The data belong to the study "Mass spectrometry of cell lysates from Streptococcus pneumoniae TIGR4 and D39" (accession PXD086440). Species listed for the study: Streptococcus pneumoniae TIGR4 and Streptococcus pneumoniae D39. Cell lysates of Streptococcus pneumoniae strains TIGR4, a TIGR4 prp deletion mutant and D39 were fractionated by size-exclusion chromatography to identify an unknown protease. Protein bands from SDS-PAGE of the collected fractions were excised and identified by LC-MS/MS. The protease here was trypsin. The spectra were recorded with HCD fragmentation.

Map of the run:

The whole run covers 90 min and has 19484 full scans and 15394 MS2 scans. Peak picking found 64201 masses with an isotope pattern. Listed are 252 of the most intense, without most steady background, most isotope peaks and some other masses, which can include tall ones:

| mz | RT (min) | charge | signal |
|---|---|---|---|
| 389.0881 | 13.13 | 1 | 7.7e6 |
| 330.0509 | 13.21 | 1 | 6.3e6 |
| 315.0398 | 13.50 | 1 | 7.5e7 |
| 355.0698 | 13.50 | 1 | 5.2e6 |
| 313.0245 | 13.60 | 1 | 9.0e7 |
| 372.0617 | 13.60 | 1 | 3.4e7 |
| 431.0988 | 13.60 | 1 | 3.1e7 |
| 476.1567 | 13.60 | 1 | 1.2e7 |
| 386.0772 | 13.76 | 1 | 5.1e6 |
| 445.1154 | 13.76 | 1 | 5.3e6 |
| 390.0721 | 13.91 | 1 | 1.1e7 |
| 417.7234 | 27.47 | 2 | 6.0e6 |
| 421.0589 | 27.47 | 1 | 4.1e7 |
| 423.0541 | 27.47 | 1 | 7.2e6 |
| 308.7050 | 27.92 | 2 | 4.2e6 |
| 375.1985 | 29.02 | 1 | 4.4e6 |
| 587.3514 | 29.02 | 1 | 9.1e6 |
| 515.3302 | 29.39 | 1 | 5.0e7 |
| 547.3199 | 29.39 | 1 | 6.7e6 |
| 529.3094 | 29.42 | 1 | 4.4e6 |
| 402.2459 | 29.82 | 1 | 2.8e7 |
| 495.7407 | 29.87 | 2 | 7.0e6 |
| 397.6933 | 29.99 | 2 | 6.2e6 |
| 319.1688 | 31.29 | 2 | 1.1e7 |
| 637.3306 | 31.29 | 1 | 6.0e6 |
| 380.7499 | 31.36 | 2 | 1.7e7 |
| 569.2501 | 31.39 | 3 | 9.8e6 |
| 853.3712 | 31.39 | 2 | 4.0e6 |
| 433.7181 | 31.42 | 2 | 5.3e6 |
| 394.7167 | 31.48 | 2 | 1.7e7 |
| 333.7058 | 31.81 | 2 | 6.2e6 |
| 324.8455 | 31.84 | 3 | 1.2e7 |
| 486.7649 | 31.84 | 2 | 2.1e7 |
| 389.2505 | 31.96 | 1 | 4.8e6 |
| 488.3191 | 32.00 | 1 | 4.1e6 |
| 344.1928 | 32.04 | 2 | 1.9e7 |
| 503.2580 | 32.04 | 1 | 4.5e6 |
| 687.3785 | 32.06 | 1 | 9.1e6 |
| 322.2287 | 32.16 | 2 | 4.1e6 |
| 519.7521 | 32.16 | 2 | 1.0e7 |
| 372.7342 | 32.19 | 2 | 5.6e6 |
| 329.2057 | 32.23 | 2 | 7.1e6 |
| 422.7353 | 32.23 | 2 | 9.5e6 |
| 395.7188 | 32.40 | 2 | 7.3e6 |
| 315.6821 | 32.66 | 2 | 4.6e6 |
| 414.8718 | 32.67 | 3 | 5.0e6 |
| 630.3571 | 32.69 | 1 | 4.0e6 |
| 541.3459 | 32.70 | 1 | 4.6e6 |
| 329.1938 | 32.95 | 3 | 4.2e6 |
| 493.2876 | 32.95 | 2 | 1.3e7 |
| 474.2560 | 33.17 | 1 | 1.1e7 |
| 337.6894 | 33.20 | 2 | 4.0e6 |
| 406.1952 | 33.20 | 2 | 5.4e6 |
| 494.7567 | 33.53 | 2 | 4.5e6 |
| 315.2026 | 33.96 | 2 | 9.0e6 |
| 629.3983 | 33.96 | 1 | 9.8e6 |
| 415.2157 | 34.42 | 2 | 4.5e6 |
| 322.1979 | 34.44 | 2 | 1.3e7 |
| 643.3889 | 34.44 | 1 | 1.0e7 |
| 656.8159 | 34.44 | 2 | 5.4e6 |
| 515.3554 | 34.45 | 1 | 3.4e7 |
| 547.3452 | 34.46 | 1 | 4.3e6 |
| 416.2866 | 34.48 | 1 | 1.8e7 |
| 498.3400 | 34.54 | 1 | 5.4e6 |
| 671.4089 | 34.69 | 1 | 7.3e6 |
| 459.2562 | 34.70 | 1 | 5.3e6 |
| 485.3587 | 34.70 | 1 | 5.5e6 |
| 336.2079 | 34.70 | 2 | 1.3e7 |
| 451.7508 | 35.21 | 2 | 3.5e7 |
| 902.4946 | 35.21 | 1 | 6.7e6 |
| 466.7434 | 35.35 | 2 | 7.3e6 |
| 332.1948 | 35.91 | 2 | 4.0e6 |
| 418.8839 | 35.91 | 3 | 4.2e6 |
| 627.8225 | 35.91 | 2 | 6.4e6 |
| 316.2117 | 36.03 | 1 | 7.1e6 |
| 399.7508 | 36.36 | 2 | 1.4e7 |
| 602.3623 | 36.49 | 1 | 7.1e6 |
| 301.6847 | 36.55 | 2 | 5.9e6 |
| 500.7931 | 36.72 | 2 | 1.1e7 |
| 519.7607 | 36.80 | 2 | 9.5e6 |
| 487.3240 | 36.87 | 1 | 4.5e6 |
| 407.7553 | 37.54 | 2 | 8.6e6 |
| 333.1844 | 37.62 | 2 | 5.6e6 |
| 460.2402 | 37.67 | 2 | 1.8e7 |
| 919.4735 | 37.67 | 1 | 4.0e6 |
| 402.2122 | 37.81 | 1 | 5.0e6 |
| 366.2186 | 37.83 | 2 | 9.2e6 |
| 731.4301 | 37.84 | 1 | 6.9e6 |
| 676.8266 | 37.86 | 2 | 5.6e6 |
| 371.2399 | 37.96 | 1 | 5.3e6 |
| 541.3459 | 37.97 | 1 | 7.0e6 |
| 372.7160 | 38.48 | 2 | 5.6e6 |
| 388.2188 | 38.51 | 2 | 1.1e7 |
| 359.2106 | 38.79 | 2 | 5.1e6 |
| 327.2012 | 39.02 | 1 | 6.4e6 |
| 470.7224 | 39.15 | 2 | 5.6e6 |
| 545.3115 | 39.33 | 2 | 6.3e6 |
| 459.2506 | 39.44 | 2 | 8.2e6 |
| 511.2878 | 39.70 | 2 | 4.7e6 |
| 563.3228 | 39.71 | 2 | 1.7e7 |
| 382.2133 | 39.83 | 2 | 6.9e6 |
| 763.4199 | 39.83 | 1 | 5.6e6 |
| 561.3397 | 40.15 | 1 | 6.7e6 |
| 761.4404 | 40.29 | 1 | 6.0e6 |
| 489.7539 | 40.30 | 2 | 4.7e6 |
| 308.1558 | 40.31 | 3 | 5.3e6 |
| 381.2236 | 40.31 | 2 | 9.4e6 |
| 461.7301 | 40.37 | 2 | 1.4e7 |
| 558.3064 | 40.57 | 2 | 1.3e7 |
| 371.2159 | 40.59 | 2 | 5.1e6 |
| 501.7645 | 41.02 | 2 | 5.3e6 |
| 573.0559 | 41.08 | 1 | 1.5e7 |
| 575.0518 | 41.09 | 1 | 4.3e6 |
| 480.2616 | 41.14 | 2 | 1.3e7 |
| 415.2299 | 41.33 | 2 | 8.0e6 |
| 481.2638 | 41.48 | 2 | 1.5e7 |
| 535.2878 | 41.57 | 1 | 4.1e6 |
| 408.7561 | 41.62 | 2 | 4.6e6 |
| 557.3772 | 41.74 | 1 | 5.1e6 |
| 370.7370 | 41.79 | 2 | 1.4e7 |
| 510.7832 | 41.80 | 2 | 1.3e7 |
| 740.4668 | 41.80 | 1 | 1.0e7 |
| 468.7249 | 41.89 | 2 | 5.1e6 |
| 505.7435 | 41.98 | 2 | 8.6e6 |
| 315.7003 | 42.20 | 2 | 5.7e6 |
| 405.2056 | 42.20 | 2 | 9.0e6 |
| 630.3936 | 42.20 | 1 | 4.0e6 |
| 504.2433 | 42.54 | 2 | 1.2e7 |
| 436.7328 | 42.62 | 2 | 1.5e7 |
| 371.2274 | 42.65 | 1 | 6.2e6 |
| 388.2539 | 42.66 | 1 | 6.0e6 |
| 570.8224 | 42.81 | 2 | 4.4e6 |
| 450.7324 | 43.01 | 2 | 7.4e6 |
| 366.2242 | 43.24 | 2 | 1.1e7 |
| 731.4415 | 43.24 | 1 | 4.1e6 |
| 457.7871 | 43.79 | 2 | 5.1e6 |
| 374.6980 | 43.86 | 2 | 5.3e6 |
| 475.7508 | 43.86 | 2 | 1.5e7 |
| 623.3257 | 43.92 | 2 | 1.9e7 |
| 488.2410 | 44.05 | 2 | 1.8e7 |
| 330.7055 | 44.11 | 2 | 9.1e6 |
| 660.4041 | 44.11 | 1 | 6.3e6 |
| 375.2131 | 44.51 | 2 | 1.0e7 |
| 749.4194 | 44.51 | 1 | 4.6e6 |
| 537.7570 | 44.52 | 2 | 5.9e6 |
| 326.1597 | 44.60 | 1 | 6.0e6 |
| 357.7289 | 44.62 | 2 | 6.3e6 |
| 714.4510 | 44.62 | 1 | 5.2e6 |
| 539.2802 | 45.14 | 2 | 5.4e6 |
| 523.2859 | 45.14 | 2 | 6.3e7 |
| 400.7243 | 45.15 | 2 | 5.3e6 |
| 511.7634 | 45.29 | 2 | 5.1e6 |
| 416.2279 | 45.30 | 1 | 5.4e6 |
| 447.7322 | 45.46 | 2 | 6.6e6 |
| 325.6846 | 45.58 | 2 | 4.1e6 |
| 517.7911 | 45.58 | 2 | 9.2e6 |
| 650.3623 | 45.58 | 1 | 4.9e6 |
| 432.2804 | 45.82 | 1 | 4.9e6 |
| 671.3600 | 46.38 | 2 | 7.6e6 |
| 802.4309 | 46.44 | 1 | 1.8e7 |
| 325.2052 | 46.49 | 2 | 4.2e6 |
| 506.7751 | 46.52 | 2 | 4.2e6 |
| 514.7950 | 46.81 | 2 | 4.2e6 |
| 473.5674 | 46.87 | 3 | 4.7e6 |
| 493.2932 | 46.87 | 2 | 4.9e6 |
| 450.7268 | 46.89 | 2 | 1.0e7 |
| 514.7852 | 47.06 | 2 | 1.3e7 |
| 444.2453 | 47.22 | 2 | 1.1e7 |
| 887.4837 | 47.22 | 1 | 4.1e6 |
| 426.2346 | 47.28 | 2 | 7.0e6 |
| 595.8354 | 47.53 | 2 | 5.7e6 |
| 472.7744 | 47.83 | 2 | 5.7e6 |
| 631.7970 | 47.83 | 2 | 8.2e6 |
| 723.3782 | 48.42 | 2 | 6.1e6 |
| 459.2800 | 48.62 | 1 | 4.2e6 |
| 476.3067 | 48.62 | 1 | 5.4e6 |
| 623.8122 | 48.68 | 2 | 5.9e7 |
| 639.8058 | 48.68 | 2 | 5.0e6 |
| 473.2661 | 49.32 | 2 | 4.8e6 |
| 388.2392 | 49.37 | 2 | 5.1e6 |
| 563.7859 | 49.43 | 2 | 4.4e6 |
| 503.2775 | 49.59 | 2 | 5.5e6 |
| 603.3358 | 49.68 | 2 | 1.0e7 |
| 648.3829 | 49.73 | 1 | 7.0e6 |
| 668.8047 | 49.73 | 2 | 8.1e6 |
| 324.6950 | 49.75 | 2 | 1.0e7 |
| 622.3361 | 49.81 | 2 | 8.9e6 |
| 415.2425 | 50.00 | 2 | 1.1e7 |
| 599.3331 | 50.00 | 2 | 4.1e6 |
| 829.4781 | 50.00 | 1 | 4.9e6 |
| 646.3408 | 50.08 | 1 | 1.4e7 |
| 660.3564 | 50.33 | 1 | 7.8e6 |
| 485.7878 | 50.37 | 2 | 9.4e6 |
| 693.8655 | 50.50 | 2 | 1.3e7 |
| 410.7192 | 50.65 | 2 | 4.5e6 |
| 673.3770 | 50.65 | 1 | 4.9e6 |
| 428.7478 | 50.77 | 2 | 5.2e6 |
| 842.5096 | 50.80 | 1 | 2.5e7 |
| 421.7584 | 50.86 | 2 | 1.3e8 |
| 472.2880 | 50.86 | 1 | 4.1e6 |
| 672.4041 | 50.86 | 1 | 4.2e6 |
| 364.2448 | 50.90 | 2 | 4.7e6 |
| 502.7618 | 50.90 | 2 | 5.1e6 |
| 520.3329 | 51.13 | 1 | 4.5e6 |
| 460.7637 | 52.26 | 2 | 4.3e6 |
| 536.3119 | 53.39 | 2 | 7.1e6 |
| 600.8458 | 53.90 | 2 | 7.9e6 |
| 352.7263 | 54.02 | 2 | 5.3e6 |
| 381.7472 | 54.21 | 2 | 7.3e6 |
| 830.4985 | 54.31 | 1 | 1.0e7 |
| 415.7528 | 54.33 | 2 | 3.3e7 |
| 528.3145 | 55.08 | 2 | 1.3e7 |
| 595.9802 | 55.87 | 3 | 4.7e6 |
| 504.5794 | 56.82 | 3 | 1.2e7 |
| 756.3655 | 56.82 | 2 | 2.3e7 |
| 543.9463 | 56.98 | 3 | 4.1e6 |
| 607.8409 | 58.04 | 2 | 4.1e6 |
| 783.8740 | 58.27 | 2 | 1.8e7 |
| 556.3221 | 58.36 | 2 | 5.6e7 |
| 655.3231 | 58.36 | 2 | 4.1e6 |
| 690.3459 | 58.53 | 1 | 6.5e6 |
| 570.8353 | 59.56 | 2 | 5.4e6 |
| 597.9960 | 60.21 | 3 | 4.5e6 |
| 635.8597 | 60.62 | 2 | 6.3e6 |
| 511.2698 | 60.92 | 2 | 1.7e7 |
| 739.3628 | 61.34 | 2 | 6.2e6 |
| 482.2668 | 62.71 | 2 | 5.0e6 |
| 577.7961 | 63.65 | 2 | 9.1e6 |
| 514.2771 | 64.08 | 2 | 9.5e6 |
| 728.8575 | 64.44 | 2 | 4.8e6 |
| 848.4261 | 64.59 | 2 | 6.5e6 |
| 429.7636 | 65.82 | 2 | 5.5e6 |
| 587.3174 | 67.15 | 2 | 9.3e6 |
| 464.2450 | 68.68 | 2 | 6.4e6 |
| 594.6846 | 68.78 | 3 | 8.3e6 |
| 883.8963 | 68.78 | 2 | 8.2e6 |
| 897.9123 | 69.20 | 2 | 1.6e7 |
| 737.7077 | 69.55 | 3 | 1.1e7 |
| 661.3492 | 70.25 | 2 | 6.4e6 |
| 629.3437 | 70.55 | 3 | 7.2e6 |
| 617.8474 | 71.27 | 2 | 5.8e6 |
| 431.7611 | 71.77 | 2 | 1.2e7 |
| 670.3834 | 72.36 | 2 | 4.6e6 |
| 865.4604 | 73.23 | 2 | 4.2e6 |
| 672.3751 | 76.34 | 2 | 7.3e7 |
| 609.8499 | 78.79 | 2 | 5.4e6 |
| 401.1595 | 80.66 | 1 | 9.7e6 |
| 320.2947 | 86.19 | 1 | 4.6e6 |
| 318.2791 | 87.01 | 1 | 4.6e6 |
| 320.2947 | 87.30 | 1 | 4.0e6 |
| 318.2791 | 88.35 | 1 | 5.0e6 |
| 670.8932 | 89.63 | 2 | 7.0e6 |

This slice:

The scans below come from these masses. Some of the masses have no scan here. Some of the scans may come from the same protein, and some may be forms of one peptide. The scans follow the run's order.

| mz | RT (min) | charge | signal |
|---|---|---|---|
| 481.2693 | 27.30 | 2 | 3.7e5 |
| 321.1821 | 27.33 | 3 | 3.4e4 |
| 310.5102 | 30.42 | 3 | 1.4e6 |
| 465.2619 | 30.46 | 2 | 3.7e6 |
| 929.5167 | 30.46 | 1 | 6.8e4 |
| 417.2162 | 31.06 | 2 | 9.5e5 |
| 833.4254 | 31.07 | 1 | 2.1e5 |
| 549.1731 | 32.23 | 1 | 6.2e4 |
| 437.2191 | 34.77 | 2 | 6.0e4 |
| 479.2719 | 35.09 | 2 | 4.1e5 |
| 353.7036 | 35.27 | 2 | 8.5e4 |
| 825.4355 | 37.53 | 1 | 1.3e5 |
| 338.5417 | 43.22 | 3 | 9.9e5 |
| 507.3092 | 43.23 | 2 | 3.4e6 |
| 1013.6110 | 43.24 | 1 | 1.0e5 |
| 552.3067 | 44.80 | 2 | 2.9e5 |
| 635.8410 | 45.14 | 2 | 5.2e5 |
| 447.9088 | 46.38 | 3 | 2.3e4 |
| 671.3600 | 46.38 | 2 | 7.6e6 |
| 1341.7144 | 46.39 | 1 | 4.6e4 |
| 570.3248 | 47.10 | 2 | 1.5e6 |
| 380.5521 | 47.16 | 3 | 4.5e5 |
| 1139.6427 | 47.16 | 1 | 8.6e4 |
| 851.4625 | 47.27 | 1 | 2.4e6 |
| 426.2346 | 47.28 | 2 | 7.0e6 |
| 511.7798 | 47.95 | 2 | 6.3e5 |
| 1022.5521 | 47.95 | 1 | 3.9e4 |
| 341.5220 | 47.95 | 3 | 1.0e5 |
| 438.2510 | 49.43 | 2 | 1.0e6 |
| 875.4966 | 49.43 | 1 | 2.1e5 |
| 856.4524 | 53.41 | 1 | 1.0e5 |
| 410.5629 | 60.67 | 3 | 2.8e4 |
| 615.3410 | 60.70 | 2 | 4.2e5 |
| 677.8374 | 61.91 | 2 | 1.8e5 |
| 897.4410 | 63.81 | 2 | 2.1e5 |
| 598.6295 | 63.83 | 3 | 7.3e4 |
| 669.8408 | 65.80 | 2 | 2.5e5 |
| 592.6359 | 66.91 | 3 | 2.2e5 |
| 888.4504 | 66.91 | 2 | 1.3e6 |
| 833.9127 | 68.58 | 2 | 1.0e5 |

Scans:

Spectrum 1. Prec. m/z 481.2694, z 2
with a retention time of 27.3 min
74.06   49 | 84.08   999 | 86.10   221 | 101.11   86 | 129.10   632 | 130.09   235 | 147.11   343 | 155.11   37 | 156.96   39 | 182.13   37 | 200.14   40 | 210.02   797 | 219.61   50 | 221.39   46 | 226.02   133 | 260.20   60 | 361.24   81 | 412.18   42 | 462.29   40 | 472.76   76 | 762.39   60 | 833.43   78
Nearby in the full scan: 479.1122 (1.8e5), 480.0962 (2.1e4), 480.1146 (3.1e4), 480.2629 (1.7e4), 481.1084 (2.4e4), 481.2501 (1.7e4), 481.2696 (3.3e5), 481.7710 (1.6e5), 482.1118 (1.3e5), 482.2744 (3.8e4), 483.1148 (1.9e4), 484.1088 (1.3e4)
Candidate: KADNATTIK (0.99)
From: Lipoprotein (SP_0149, A0A0H2UN92)
Fragment matches:
74.06 imm T
84.08 imm K-NH3
86.10 imm L/I
101.11 a1
129.10 y1-H2O
130.09 y1-NH3
147.11 y1
182.13 b2-H2O
200.14 b2
260.20 y2
361.24 y3
412.18 b4-NH3
462.29 y4
472.76 p-NH3^2
762.39 y7
833.43 y8

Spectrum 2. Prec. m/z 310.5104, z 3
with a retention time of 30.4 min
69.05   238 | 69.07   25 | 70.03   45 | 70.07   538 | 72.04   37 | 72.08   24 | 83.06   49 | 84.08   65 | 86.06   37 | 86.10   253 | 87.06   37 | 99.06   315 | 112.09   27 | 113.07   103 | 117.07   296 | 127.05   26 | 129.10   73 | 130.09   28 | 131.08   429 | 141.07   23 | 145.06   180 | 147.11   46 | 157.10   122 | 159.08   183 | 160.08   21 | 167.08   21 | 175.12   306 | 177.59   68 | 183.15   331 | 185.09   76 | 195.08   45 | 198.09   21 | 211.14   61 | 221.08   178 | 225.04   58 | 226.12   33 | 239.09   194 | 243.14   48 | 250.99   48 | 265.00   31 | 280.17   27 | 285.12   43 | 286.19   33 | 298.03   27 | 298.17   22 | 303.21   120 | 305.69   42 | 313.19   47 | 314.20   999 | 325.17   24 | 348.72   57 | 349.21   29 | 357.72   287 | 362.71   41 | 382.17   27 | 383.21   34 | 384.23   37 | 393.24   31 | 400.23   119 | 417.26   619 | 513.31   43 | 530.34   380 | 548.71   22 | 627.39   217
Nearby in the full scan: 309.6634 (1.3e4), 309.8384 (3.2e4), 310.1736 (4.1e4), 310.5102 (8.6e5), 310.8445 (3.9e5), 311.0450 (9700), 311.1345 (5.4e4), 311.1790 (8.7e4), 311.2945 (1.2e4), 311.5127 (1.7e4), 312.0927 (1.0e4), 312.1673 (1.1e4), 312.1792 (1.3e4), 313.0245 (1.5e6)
Candidate: GSASPINKR (0.99)
From: Large ribosomal subunit protein uL22 (rplV, Q04MN1)
Fragment matches:
70.07 imm P
84.08 imm K-NH3
86.10 imm L/I
87.06 imm N
112.09 imm R-NH3
117.07 a2
127.05 b2-H2O
131.08 internal SA-CO
141.07 internal SA-H2O
145.06 b2
157.10 internal SP-CO
159.08 internal SA
160.08 internal SA 13C
167.08 internal SP-H2O
175.12 y1
183.15 internal PI-CO
185.09 internal SP
198.09 b3-H2O
211.14 internal PI
243.14 internal NK
285.12 b4-H2O
286.19 y2-NH3
303.21 y2
305.69 y5-NH3^2
314.20 y5^2
348.72 y6-H2O^2
357.72 y6^2
382.17 b5-H2O
384.23 y7-H2O^2
393.24 y7^2
400.23 y3-NH3
417.26 y3
513.31 y4-NH3
530.34 y4
627.39 y5

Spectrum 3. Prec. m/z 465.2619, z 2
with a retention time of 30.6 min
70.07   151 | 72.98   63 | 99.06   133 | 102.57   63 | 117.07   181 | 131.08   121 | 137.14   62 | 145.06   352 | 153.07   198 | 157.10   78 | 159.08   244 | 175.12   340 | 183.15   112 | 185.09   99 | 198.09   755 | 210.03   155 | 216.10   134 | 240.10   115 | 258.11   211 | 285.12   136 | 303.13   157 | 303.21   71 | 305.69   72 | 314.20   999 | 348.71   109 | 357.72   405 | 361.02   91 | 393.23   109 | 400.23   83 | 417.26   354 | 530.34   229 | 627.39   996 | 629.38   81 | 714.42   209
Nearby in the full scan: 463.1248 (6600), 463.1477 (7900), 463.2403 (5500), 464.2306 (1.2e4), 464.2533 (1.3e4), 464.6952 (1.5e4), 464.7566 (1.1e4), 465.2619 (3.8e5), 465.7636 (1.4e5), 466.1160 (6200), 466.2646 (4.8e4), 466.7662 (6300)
Same neutral mass as scan 2, at another charge and at about the same time. The peaks in common include scan 2's b2, y1, y2, y3, y4, y5, y5^2 and y6^2.
Candidate: GSASPINKR (0.99)
From: Large ribosomal subunit protein uL22 (rplV, Q04MN1)
Fragment matches:
70.07 imm P
117.07 a2
131.08 internal SA-CO
145.06 b2
157.10 internal SP-CO
159.08 internal SA
175.12 y1
185.09 internal SP
198.09 b3-H2O
216.10 b3
285.12 b4-H2O
303.13 b4
303.21 y2
305.69 y5-NH3^2
314.20 y5^2
348.71 y6-H2O^2
357.72 y6^2
400.23 y3-NH3
417.26 y3
530.34 y4
627.39 y5

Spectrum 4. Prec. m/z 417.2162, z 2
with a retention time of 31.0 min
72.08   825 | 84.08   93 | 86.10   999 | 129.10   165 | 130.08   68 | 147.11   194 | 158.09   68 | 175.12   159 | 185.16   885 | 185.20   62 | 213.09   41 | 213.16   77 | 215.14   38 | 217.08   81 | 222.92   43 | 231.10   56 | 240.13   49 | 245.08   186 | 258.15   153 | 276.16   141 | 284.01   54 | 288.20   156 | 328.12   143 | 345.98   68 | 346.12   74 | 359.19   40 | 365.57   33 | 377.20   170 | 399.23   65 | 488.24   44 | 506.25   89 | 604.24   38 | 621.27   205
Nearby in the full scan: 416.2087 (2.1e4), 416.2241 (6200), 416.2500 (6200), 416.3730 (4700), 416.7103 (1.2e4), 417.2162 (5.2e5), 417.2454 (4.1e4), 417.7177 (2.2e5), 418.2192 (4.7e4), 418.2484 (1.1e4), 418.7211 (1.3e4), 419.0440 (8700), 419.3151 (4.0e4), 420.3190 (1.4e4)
Candidate: VIDETEK (0.99)
From: Methyl-accepting chemotaxis family domain protein (SPD_1242, A0A0H2ZLW8)
Fragment matches:
72.08 imm V
84.08 imm K-NH3
86.10 imm L/I
129.10 y1-H2O
130.08 y1-NH3
147.11 y1
185.16 a2
213.09 internal ET-H2O
213.16 b2
217.08 internal DE-CO
231.10 internal ET
245.08 internal DE
258.15 y2-H2O
276.16 y2
328.12 internal DET-H2O
346.12 internal DET
359.19 y3-H2O
377.20 y3
488.24 y4-H2O
506.25 y4
604.24 y5-NH3
621.27 y5

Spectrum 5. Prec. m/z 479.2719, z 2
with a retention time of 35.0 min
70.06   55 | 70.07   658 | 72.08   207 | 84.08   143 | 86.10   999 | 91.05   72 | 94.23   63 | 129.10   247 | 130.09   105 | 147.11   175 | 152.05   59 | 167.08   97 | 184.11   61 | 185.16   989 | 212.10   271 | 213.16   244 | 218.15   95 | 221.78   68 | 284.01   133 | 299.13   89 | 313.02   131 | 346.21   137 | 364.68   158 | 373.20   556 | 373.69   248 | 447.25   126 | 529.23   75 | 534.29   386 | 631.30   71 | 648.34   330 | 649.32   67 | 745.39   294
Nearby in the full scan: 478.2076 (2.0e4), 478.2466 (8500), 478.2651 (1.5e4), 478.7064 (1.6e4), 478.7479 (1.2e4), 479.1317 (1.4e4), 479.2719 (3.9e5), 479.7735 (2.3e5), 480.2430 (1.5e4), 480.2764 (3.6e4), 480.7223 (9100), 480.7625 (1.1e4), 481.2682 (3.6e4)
Candidate: IVPNSTGAAK (0.99)
From: Glyceraldehyde-3-phosphate dehydrogenase (gap, A0A0H2ZNS0)
Fragment matches:
70.07 imm P
72.08 imm V
84.08 imm K-NH3
86.10 imm L/I
129.10 y1-H2O
130.09 y1-NH3
147.11 y1
184.11 internal PN-CO
185.16 a2
212.10 internal PN
213.16 b2
218.15 y2
299.13 internal PNS
346.21 y4
364.68 y8-NH3^2
373.20 y8^2
447.25 y5
534.29 y6
631.30 y7-NH3
648.34 y7
745.39 y8

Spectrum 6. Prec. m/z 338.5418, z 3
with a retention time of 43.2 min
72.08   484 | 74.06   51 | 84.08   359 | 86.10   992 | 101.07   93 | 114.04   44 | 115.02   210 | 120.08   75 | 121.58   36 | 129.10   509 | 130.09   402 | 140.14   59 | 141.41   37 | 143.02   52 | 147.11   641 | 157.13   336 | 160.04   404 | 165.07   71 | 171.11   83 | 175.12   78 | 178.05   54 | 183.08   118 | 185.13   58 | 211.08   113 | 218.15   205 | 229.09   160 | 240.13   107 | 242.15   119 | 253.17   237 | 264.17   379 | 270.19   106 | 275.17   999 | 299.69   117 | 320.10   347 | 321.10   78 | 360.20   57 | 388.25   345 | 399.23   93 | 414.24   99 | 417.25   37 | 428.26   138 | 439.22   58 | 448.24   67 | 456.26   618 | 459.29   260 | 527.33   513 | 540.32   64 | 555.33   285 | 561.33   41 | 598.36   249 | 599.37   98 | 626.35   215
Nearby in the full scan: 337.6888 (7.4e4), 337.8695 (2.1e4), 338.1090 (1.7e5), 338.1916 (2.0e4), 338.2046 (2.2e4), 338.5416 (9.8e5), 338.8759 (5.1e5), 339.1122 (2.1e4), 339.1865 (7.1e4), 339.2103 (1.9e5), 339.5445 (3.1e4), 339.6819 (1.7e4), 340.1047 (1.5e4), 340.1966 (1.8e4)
Candidate: LREGVAIGAK (0.99)
From: Large ribosomal subunit protein uL5 (rplE, Q04MM4)
Fragment matches:
72.08 imm V
74.06 y1^2
84.08 imm K-NH3
86.10 imm L/I
129.10 y1-H2O
130.09 y1-NH3
147.11 y1
157.13 internal AI-CO
171.11 internal VA
185.13 internal AI
218.15 y2
242.15 internal AIG
253.17 b2-NH3
270.19 b2
275.17 y3
299.69 y7-NH3^2
388.25 y4
399.23 b3
428.26 a4
439.22 b4-NH3
456.26 b4
459.29 y5
555.33 b5
598.36 y7-NH3
626.35 b6

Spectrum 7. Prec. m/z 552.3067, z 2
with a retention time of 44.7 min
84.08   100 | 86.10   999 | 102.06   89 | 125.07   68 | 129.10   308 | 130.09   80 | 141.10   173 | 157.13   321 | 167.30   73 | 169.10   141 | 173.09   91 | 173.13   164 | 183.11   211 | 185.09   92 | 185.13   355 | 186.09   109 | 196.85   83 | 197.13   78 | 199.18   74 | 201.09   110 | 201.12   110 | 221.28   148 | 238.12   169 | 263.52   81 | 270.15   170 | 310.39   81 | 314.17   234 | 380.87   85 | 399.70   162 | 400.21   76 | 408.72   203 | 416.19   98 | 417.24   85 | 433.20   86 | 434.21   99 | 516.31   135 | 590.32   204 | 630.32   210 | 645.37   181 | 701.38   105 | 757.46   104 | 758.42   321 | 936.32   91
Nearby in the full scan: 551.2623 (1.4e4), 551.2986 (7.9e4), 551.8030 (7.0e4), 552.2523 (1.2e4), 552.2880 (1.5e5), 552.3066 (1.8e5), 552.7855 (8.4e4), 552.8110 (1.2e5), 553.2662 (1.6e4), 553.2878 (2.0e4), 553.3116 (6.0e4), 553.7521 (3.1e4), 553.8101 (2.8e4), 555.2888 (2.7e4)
Candidate: no reliable match

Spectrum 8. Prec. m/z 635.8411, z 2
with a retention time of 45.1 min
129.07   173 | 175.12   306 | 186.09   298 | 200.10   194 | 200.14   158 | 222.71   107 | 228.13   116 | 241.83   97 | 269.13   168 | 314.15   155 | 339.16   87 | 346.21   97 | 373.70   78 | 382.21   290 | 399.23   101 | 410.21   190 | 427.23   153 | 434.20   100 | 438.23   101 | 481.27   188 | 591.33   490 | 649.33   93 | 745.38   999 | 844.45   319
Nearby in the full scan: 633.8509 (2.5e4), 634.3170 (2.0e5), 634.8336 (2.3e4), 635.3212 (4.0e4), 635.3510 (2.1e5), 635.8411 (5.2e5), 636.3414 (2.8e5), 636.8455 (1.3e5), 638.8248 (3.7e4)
Candidate: GAANIVPNSTGAAK (0.90)
From: Glyceraldehyde-3-phosphate dehydrogenase (gap, A0A0H2ZNS0)
Fragment matches:
129.07 b2
186.09 internal AN
200.10 b3
200.14 y2-H2O
228.13 internal NI
314.15 b4
346.21 y4
410.21 b5-NH3
427.23 b5
745.38 y8
844.45 y9

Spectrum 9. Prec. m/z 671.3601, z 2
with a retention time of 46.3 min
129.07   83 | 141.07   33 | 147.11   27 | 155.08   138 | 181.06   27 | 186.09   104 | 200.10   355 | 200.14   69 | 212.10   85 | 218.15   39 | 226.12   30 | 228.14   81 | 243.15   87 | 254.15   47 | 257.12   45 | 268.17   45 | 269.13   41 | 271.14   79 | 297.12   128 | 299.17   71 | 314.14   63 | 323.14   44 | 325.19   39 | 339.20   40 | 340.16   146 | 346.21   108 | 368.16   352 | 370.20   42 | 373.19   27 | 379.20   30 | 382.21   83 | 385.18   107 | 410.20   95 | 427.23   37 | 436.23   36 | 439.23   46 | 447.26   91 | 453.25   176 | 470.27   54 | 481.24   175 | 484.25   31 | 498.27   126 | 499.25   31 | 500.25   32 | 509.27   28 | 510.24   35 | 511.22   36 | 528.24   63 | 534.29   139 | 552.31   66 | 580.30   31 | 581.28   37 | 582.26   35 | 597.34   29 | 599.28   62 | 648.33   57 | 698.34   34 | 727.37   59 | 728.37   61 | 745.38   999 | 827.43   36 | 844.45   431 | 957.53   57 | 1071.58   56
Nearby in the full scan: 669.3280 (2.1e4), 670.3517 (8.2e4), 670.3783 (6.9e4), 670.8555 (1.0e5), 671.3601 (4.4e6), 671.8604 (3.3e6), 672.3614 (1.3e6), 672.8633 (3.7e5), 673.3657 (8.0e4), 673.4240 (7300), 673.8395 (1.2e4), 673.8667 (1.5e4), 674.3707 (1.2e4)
Relative to scan 8, this peptide measures about 71.04 Da heavier. The peaks in common include that scan's y4, y8 and y9. Moved by the same mass: that scan's b2 to 200.10 (b3 here), b3 to 271.14 (b4 here), b4 to 385.18 (b5 here), b5 to 498.27 (b6 here).
Candidate: AGAANIVPNSTGAAK (0.99)
From: Glyceraldehyde-3-phosphate dehydrogenase (gap, A0A0H2ZNS0)
Fragment matches:
129.07 b2
147.11 y1
186.09 internal AN
200.10 b3
200.14 y2-H2O
212.10 internal PN
218.15 y2
228.14 internal NI
243.15 a4
257.12 internal AAN
271.14 b4
299.17 internal ANI
314.14 internal GAAN
346.21 y4
368.16 b5-NH3
373.19 y8^2
385.18 b5
447.26 y5
470.27 y10-H2O^2
481.24 b6-NH3
498.27 b6
528.24 internal PNSTGA
534.29 y6
580.30 b7-NH3
597.34 b7
648.33 y7
727.37 y8-H2O
745.38 y8
827.43 y9-NH3
844.45 y9
957.53 y10
1071.58 y11

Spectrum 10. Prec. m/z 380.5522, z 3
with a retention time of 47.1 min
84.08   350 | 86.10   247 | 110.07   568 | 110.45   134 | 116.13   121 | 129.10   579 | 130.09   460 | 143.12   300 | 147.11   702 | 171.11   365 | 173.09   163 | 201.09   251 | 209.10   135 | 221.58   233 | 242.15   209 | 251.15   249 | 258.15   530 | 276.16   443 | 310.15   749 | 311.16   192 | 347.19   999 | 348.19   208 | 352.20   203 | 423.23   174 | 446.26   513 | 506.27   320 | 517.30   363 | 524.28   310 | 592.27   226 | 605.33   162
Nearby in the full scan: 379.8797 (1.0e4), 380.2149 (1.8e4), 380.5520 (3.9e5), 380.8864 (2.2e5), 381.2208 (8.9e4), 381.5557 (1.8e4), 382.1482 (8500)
Candidate: TAHITVAVAEK (0.99)
From: Large ribosomal subunit protein uL22 (rplV, Q04MN1)
Fragment matches:
84.08 imm K-NH3
86.10 imm L/I
110.07 imm H
129.10 y1-H2O
130.09 y1-NH3
143.12 internal VA-CO
147.11 y1
171.11 internal VA
173.09 b2
201.09 internal AE
209.10 internal AH
258.15 y2-H2O
276.16 y2
310.15 b3
347.19 y3
352.20 internal HIT
423.23 b4
446.26 y4
506.27 b5-H2O
517.30 y5
524.28 b5

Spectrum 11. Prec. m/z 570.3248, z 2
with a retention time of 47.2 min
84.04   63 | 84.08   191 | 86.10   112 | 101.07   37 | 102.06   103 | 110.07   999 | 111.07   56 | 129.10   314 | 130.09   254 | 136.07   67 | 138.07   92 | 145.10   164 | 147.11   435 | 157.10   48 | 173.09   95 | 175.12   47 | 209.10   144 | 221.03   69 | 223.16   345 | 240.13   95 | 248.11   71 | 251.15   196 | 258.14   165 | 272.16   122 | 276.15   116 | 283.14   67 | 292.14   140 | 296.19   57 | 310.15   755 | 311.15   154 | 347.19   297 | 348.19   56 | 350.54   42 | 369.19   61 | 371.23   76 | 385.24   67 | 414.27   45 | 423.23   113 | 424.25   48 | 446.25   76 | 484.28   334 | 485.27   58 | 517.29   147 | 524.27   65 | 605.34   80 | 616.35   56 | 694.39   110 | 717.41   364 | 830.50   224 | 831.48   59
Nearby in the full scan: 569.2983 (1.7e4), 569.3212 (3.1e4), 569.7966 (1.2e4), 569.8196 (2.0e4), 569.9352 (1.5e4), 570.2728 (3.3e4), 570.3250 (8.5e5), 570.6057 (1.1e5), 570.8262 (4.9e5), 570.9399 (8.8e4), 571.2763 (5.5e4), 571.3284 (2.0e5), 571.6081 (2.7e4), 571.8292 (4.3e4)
The same neutral mass as scan 10, at another charge and at about the same time. The peaks in common include that scan's b2, b3, b4, y1, y2 and y3.
Candidate: TAHITVAVAEK (0.99)
From: Large ribosomal subunit protein uL22 (rplV, Q04MN1)
Fragment matches:
84.04 imm E-H2O
84.08 imm K-NH3
86.10 imm L/I
102.06 imm E
110.07 imm H
111.07 imm H 13C
129.10 y1-H2O
130.09 y1-NH3
145.10 a2
147.11 y1
173.09 b2
209.10 internal AH
223.16 internal HI-CO
251.15 internal HI
258.14 y2-H2O
272.16 internal TVA
276.15 y2
292.14 b3-H2O
310.15 b3
347.19 y3
371.23 internal TVAV
385.24 internal ITVA
423.23 b4
484.28 y9^2
605.34 b6-H2O
694.39 b7
717.41 y7
830.50 y8

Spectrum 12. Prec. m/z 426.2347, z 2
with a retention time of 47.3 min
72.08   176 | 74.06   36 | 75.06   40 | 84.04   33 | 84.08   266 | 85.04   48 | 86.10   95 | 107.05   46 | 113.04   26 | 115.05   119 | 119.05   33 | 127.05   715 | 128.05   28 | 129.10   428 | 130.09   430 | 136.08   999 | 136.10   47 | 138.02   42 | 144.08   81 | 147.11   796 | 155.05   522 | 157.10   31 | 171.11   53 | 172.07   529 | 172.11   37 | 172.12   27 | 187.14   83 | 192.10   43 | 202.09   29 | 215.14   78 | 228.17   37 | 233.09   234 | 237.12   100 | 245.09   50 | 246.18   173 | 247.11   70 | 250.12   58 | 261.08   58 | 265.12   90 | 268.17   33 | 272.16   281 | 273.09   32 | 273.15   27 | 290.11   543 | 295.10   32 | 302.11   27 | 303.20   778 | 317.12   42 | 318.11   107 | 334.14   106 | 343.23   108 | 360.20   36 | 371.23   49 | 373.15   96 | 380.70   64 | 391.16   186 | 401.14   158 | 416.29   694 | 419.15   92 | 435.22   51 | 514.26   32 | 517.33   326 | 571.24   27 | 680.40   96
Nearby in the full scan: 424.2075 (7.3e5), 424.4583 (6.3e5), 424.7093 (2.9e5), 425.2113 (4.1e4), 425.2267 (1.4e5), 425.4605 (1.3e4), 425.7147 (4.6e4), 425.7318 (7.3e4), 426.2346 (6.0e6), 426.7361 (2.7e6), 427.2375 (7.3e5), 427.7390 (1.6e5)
Candidate: GNYTLGVK (0.99)
From: Large ribosomal subunit protein uL5 (rplE, Q04MM4)
Fragment matches:
72.08 imm V
74.06 imm T
84.08 imm K-NH3
86.10 imm L/I
129.10 y1-H2O
130.09 y1-NH3
136.08 imm Y
144.08 a2
147.11 y1
155.05 b2-NH3
157.10 internal GV
171.11 internal LG
172.07 b2
187.14 internal TL-CO
215.14 internal TL
237.12 internal YT-CO
246.18 y2
247.11 internal YT-H2O
265.12 internal YT
272.16 internal TLG
303.20 y3
318.11 b3-NH3
371.23 internal TLGV
416.29 y4
419.15 b4-NH3
435.22 internal YTLG
517.33 y5
680.40 y6

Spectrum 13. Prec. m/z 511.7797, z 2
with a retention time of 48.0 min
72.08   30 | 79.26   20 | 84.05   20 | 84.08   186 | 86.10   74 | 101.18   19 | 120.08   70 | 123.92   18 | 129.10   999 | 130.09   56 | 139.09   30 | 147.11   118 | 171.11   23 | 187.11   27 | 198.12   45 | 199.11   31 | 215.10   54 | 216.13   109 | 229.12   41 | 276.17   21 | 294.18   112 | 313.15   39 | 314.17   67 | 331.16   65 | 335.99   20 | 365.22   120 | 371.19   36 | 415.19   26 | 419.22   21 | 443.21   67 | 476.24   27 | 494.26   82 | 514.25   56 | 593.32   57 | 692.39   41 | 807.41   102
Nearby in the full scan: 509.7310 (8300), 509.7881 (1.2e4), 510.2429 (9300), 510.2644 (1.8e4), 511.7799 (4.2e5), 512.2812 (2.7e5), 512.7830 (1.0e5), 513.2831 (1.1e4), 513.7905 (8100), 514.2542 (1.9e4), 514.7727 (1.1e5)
Candidate: SKDVVEAFK (0.99)
From: a variant or close relative of Tagatose-6-phosphate kinase (SPD_0772, A0A0H2ZPQ7)
Fragment matches:
72.08 imm V
84.08 imm K-NH3
120.08 imm F
129.10 y1-H2O
130.09 y1-NH3
147.11 y1
198.12 b2-H2O
199.11 b2-NH3
216.13 b2
294.18 y2
313.15 b3-H2O
314.17 internal DVV
331.16 b3
365.22 y3
443.21 internal DVVE
476.24 y4-H2O
494.26 y4
593.32 y5
692.39 y6
807.41 y7

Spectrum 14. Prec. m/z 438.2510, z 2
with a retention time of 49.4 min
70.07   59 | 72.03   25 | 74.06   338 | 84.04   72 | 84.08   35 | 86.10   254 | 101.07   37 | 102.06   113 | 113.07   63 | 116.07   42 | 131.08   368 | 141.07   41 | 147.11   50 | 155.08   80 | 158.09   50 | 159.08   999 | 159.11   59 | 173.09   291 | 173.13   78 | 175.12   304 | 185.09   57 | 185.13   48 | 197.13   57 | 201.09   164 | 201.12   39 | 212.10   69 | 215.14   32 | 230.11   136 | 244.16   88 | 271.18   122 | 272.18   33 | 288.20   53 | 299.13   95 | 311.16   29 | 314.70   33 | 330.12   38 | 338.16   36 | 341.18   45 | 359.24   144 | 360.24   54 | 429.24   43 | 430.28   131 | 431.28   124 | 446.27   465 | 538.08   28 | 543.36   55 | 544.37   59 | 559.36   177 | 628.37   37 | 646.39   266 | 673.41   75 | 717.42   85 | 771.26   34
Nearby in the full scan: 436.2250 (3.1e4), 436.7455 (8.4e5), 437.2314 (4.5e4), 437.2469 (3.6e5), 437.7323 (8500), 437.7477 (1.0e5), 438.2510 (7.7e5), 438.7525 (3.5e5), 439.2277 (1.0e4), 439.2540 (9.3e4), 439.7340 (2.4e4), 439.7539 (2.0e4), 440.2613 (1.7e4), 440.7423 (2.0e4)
Candidate: TGASLSALR (0.99)
From: Methyl-accepting chemotaxis family domain protein (SPD_1242, A0A0H2ZLW8)
Fragment matches:
74.06 a1
86.10 imm L/I
131.08 a2
141.07 b2-H2O
158.09 y1-NH3
159.08 b2
173.13 internal SL-CO
175.12 y1
185.13 internal AL
201.12 internal SL
212.10 b3-H2O
230.11 b3
271.18 y2-NH3
288.20 y2
299.13 b4-H2O
314.70 y6-H2O^2
359.24 y3
429.24 p-H2O^2
446.27 y4
559.36 y5
628.37 y6-H2O
646.39 y6
717.42 y7

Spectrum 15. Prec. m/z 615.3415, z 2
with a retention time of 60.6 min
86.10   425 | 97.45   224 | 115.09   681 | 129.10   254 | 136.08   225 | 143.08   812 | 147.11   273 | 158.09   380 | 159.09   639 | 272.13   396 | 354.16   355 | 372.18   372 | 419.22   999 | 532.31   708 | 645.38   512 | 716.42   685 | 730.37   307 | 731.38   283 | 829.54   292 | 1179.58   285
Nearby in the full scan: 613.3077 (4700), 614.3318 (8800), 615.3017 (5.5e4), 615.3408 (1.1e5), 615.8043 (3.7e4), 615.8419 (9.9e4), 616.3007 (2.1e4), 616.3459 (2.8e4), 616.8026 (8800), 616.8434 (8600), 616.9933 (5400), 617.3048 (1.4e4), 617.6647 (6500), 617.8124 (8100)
Candidate: AAEELALISGQK (0.99)
From: Large ribosomal subunit protein uL5 (rplE, Q04MM4)
Fragment matches:
86.10 imm L/I
115.09 a2
143.08 b2
147.11 y1
272.13 b3
419.22 y4
532.31 y5
645.38 y6
716.42 y7

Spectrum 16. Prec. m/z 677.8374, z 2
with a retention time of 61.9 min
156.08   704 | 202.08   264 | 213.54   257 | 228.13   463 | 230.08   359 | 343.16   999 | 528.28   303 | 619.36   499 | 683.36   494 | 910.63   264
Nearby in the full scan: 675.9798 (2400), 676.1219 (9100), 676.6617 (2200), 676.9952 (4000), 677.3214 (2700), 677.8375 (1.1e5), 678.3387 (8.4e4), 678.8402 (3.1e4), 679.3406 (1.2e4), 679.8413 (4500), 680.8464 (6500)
Candidate: INDLTDPVM[Oxidation]LAH (0.85)
From: Glyceraldehyde-3-phosphate dehydrogenase (gap, A0A0H2ZNS0)
Fragment matches:
156.08 y1
202.08 internal ND-CO
228.13 b2
230.08 internal ND
343.16 b3
528.28 internal PVM[Oxidation]LA
619.36 y6-CH4SO
683.36 y6

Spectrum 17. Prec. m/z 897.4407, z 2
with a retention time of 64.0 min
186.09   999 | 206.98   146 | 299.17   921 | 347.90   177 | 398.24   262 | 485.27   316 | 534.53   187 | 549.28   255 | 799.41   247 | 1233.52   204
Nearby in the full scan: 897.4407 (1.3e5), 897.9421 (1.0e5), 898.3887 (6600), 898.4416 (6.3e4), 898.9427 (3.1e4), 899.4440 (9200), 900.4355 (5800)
Candidate: ANLVVSEAFANEGPTM[Oxidation]K (0.90)
From: Large ribosomal subunit protein uL22 (rplV, Q04MN1)
Fragment matches:
186.09 b2
299.17 b3
398.24 b4
485.27 y5-CH4SO
549.28 y5

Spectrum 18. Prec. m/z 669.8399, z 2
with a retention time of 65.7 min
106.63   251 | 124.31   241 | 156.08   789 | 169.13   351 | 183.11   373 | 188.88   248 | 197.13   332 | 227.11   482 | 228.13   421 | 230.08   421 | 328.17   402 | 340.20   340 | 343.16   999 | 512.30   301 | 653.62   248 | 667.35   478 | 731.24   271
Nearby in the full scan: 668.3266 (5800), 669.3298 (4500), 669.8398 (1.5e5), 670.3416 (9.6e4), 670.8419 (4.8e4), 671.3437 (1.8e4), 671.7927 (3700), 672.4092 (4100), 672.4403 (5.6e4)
Against scan 16, this peptide measures about 16.00 Da lighter. Shared peaks include that scan's b2, b3 and y1. Moved by the same mass: that scan's y6 to 667.35.
Candidate: INDLTDPVMLAH (0.99)
From: Glyceraldehyde-3-phosphate dehydrogenase (gap, A0A0H2ZNS0)
Fragment matches:
156.08 y1
227.11 y2
228.13 b2
230.08 internal ND
328.17 internal PVM
340.20 y3
343.16 b3
667.35 y6

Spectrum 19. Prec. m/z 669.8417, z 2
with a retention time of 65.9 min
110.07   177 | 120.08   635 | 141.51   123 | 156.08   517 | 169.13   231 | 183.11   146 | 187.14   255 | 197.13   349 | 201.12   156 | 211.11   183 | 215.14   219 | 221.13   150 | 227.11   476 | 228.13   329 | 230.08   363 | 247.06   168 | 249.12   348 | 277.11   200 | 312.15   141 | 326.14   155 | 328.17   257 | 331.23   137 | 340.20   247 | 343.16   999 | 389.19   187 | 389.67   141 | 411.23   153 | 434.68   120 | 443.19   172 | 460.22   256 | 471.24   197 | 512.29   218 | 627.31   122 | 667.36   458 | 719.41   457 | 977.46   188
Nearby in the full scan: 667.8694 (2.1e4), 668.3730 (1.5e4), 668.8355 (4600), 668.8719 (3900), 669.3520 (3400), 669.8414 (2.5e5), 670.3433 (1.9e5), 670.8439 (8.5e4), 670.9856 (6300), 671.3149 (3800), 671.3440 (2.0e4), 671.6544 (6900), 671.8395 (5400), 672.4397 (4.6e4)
Same precursor as scan 18 and at about the same time. Recurring here: scan 18's b2, b3, y1, y2, y3 and y6.
Candidate: INDLTDPVMLAH (0.99)
From: Glyceraldehyde-3-phosphate dehydrogenase (gap, A0A0H2ZNS0)
Fragment matches:
110.07 imm H
156.08 y1
211.11 b2-NH3
227.11 y2
228.13 b2
312.15 internal DPV
326.14 b3-NH3
328.17 internal PVM
340.20 y3
343.16 b3
471.24 y4
667.36 y6

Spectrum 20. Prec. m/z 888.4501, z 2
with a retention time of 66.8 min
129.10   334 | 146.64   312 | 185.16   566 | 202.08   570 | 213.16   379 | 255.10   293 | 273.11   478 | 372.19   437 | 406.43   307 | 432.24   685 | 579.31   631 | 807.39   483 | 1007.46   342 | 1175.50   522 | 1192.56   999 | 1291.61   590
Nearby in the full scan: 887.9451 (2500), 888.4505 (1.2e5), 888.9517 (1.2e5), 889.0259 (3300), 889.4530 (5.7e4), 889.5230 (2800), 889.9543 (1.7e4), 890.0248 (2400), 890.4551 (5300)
Candidate: VLNSAVANAENNFGLDK (0.90)
From: Large ribosomal subunit protein uL22 (rplV, Q04MN1)
Fragment matches:
129.10 y1-H2O
185.16 a2
202.08 internal NS
213.16 b2
432.24 y4
579.31 y5
807.39 y7
1192.56 y11
1291.61 y12

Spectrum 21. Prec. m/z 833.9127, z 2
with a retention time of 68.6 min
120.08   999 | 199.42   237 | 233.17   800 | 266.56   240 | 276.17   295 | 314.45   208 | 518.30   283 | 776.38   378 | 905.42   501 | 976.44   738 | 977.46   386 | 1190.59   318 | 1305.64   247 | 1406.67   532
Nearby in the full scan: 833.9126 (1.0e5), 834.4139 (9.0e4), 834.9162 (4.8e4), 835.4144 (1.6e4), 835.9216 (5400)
Candidate: FITDTLAEEEIETR (0.99)
From: Tagatose-6-phosphate kinase (SPD_0772, A0A0H2ZPQ7)
Fragment matches:
120.08 imm F
233.17 a2
276.17 y2
776.38 y6
905.42 y7
976.44 y8
1190.59 y10
1305.64 y11
1406.67 y12

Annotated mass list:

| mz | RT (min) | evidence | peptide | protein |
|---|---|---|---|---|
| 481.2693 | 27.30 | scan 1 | KADNATTIK | Lipoprotein (A0A0H2UN92) |
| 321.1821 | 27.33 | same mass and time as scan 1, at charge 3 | KADNATTIK | Lipoprotein (A0A0H2UN92) |
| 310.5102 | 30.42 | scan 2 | GSASPINKR | rplV |
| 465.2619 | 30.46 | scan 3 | GSASPINKR | rplV |
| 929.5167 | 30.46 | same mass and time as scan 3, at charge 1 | GSASPINKR | rplV |
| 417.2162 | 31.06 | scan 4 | VIDETEK | Methyl-accepting chemotaxis family domain protein (A0A0H2ZLW8) |
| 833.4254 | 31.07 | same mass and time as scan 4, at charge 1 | VIDETEK | Methyl-accepting chemotaxis family domain protein (A0A0H2ZLW8) |
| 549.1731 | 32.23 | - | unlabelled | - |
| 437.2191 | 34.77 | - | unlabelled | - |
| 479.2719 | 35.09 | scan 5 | IVPNSTGAAK | gap |
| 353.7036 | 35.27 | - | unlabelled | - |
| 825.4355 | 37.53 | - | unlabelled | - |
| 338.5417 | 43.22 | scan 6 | LREGVAIGAK | rplE |
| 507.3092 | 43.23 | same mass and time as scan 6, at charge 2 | LREGVAIGAK | rplE |
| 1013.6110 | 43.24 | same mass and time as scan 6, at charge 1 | LREGVAIGAK | rplE |
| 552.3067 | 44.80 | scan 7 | unlabelled | - |
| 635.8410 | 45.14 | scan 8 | GAANIVPNSTGAAK | gap |
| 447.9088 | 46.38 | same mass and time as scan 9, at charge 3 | AGAANIVPNSTGAAK | gap |
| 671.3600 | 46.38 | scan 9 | AGAANIVPNSTGAAK | gap |
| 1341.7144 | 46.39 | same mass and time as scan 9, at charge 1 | AGAANIVPNSTGAAK | gap |
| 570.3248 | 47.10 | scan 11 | TAHITVAVAEK | rplV |
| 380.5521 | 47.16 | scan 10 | TAHITVAVAEK | rplV |
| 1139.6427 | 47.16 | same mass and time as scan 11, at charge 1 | TAHITVAVAEK | rplV |
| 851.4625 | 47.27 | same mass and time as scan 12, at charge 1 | GNYTLGVK | rplE |
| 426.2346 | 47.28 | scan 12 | GNYTLGVK | rplE |
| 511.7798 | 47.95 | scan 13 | SKDVVEAFK | a variant or close relative of Tagatose-6-phosphate kinase (A0A0H2ZPQ7) |
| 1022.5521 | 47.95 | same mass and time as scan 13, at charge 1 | SKDVVEAFK | a variant or close relative of Tagatose-6-phosphate kinase (A0A0H2ZPQ7) |
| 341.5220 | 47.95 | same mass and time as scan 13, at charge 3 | SKDVVEAFK | a variant or close relative of Tagatose-6-phosphate kinase (A0A0H2ZPQ7) |
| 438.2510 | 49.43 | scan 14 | TGASLSALR | Methyl-accepting chemotaxis family domain protein (A0A0H2ZLW8) |
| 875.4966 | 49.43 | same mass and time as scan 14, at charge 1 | TGASLSALR | Methyl-accepting chemotaxis family domain protein (A0A0H2ZLW8) |
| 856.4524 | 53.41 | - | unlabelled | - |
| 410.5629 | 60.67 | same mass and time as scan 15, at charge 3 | AAEELALISGQK | rplE |
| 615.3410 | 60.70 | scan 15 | AAEELALISGQK | rplE |
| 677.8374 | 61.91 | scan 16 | INDLTDPVM[Oxidation]LAH | gap |
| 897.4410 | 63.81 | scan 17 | ANLVVSEAFANEGPTM[Oxidation]K | rplV |
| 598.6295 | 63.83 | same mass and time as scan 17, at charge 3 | ANLVVSEAFANEGPTM[Oxidation]K | rplV |
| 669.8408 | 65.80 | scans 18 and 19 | INDLTDPVMLAH | gap |
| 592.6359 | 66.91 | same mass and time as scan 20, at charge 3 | VLNSAVANAENNFGLDK | rplV |
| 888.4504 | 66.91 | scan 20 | VLNSAVANAENNFGLDK | rplV |
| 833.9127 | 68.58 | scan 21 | FITDTLAEEEIETR | Tagatose-6-phosphate kinase (A0A0H2ZPQ7) |

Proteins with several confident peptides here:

- Scans 2, 3, 10, 11, 17 and 20: 4 peptides of Large ribosomal subunit protein uL22 (rplV, Q04MN1). These scans cover residues 54-87 and 95-114 of its 114 residues.
- Scans 4 and 14: 2 peptides of Methyl-accepting chemotaxis family domain protein (SPD_1242, A0A0H2ZLW8). These scans cover residues 30-36 and 111-119 of its 127 residues.
- Scans 5, 8, 9, 16, 18 and 19: 4 peptides of Glyceraldehyde-3-phosphate dehydrogenase (gap, A0A0H2ZNS0). These scans cover residues 32-43 and 201-215 of its 335 residues.
- Scans 6, 12 and 15: 3 peptides of Large ribosomal subunit protein uL5 (rplE, Q04MM4). These scans cover residues 54-65, 80-89 and 127-134 of its 180 residues.
- Scans 13 and 21: 2 peptides of Tagatose-6-phosphate kinase (SPD_0772, A0A0H2ZPQ7) or of its close relatives.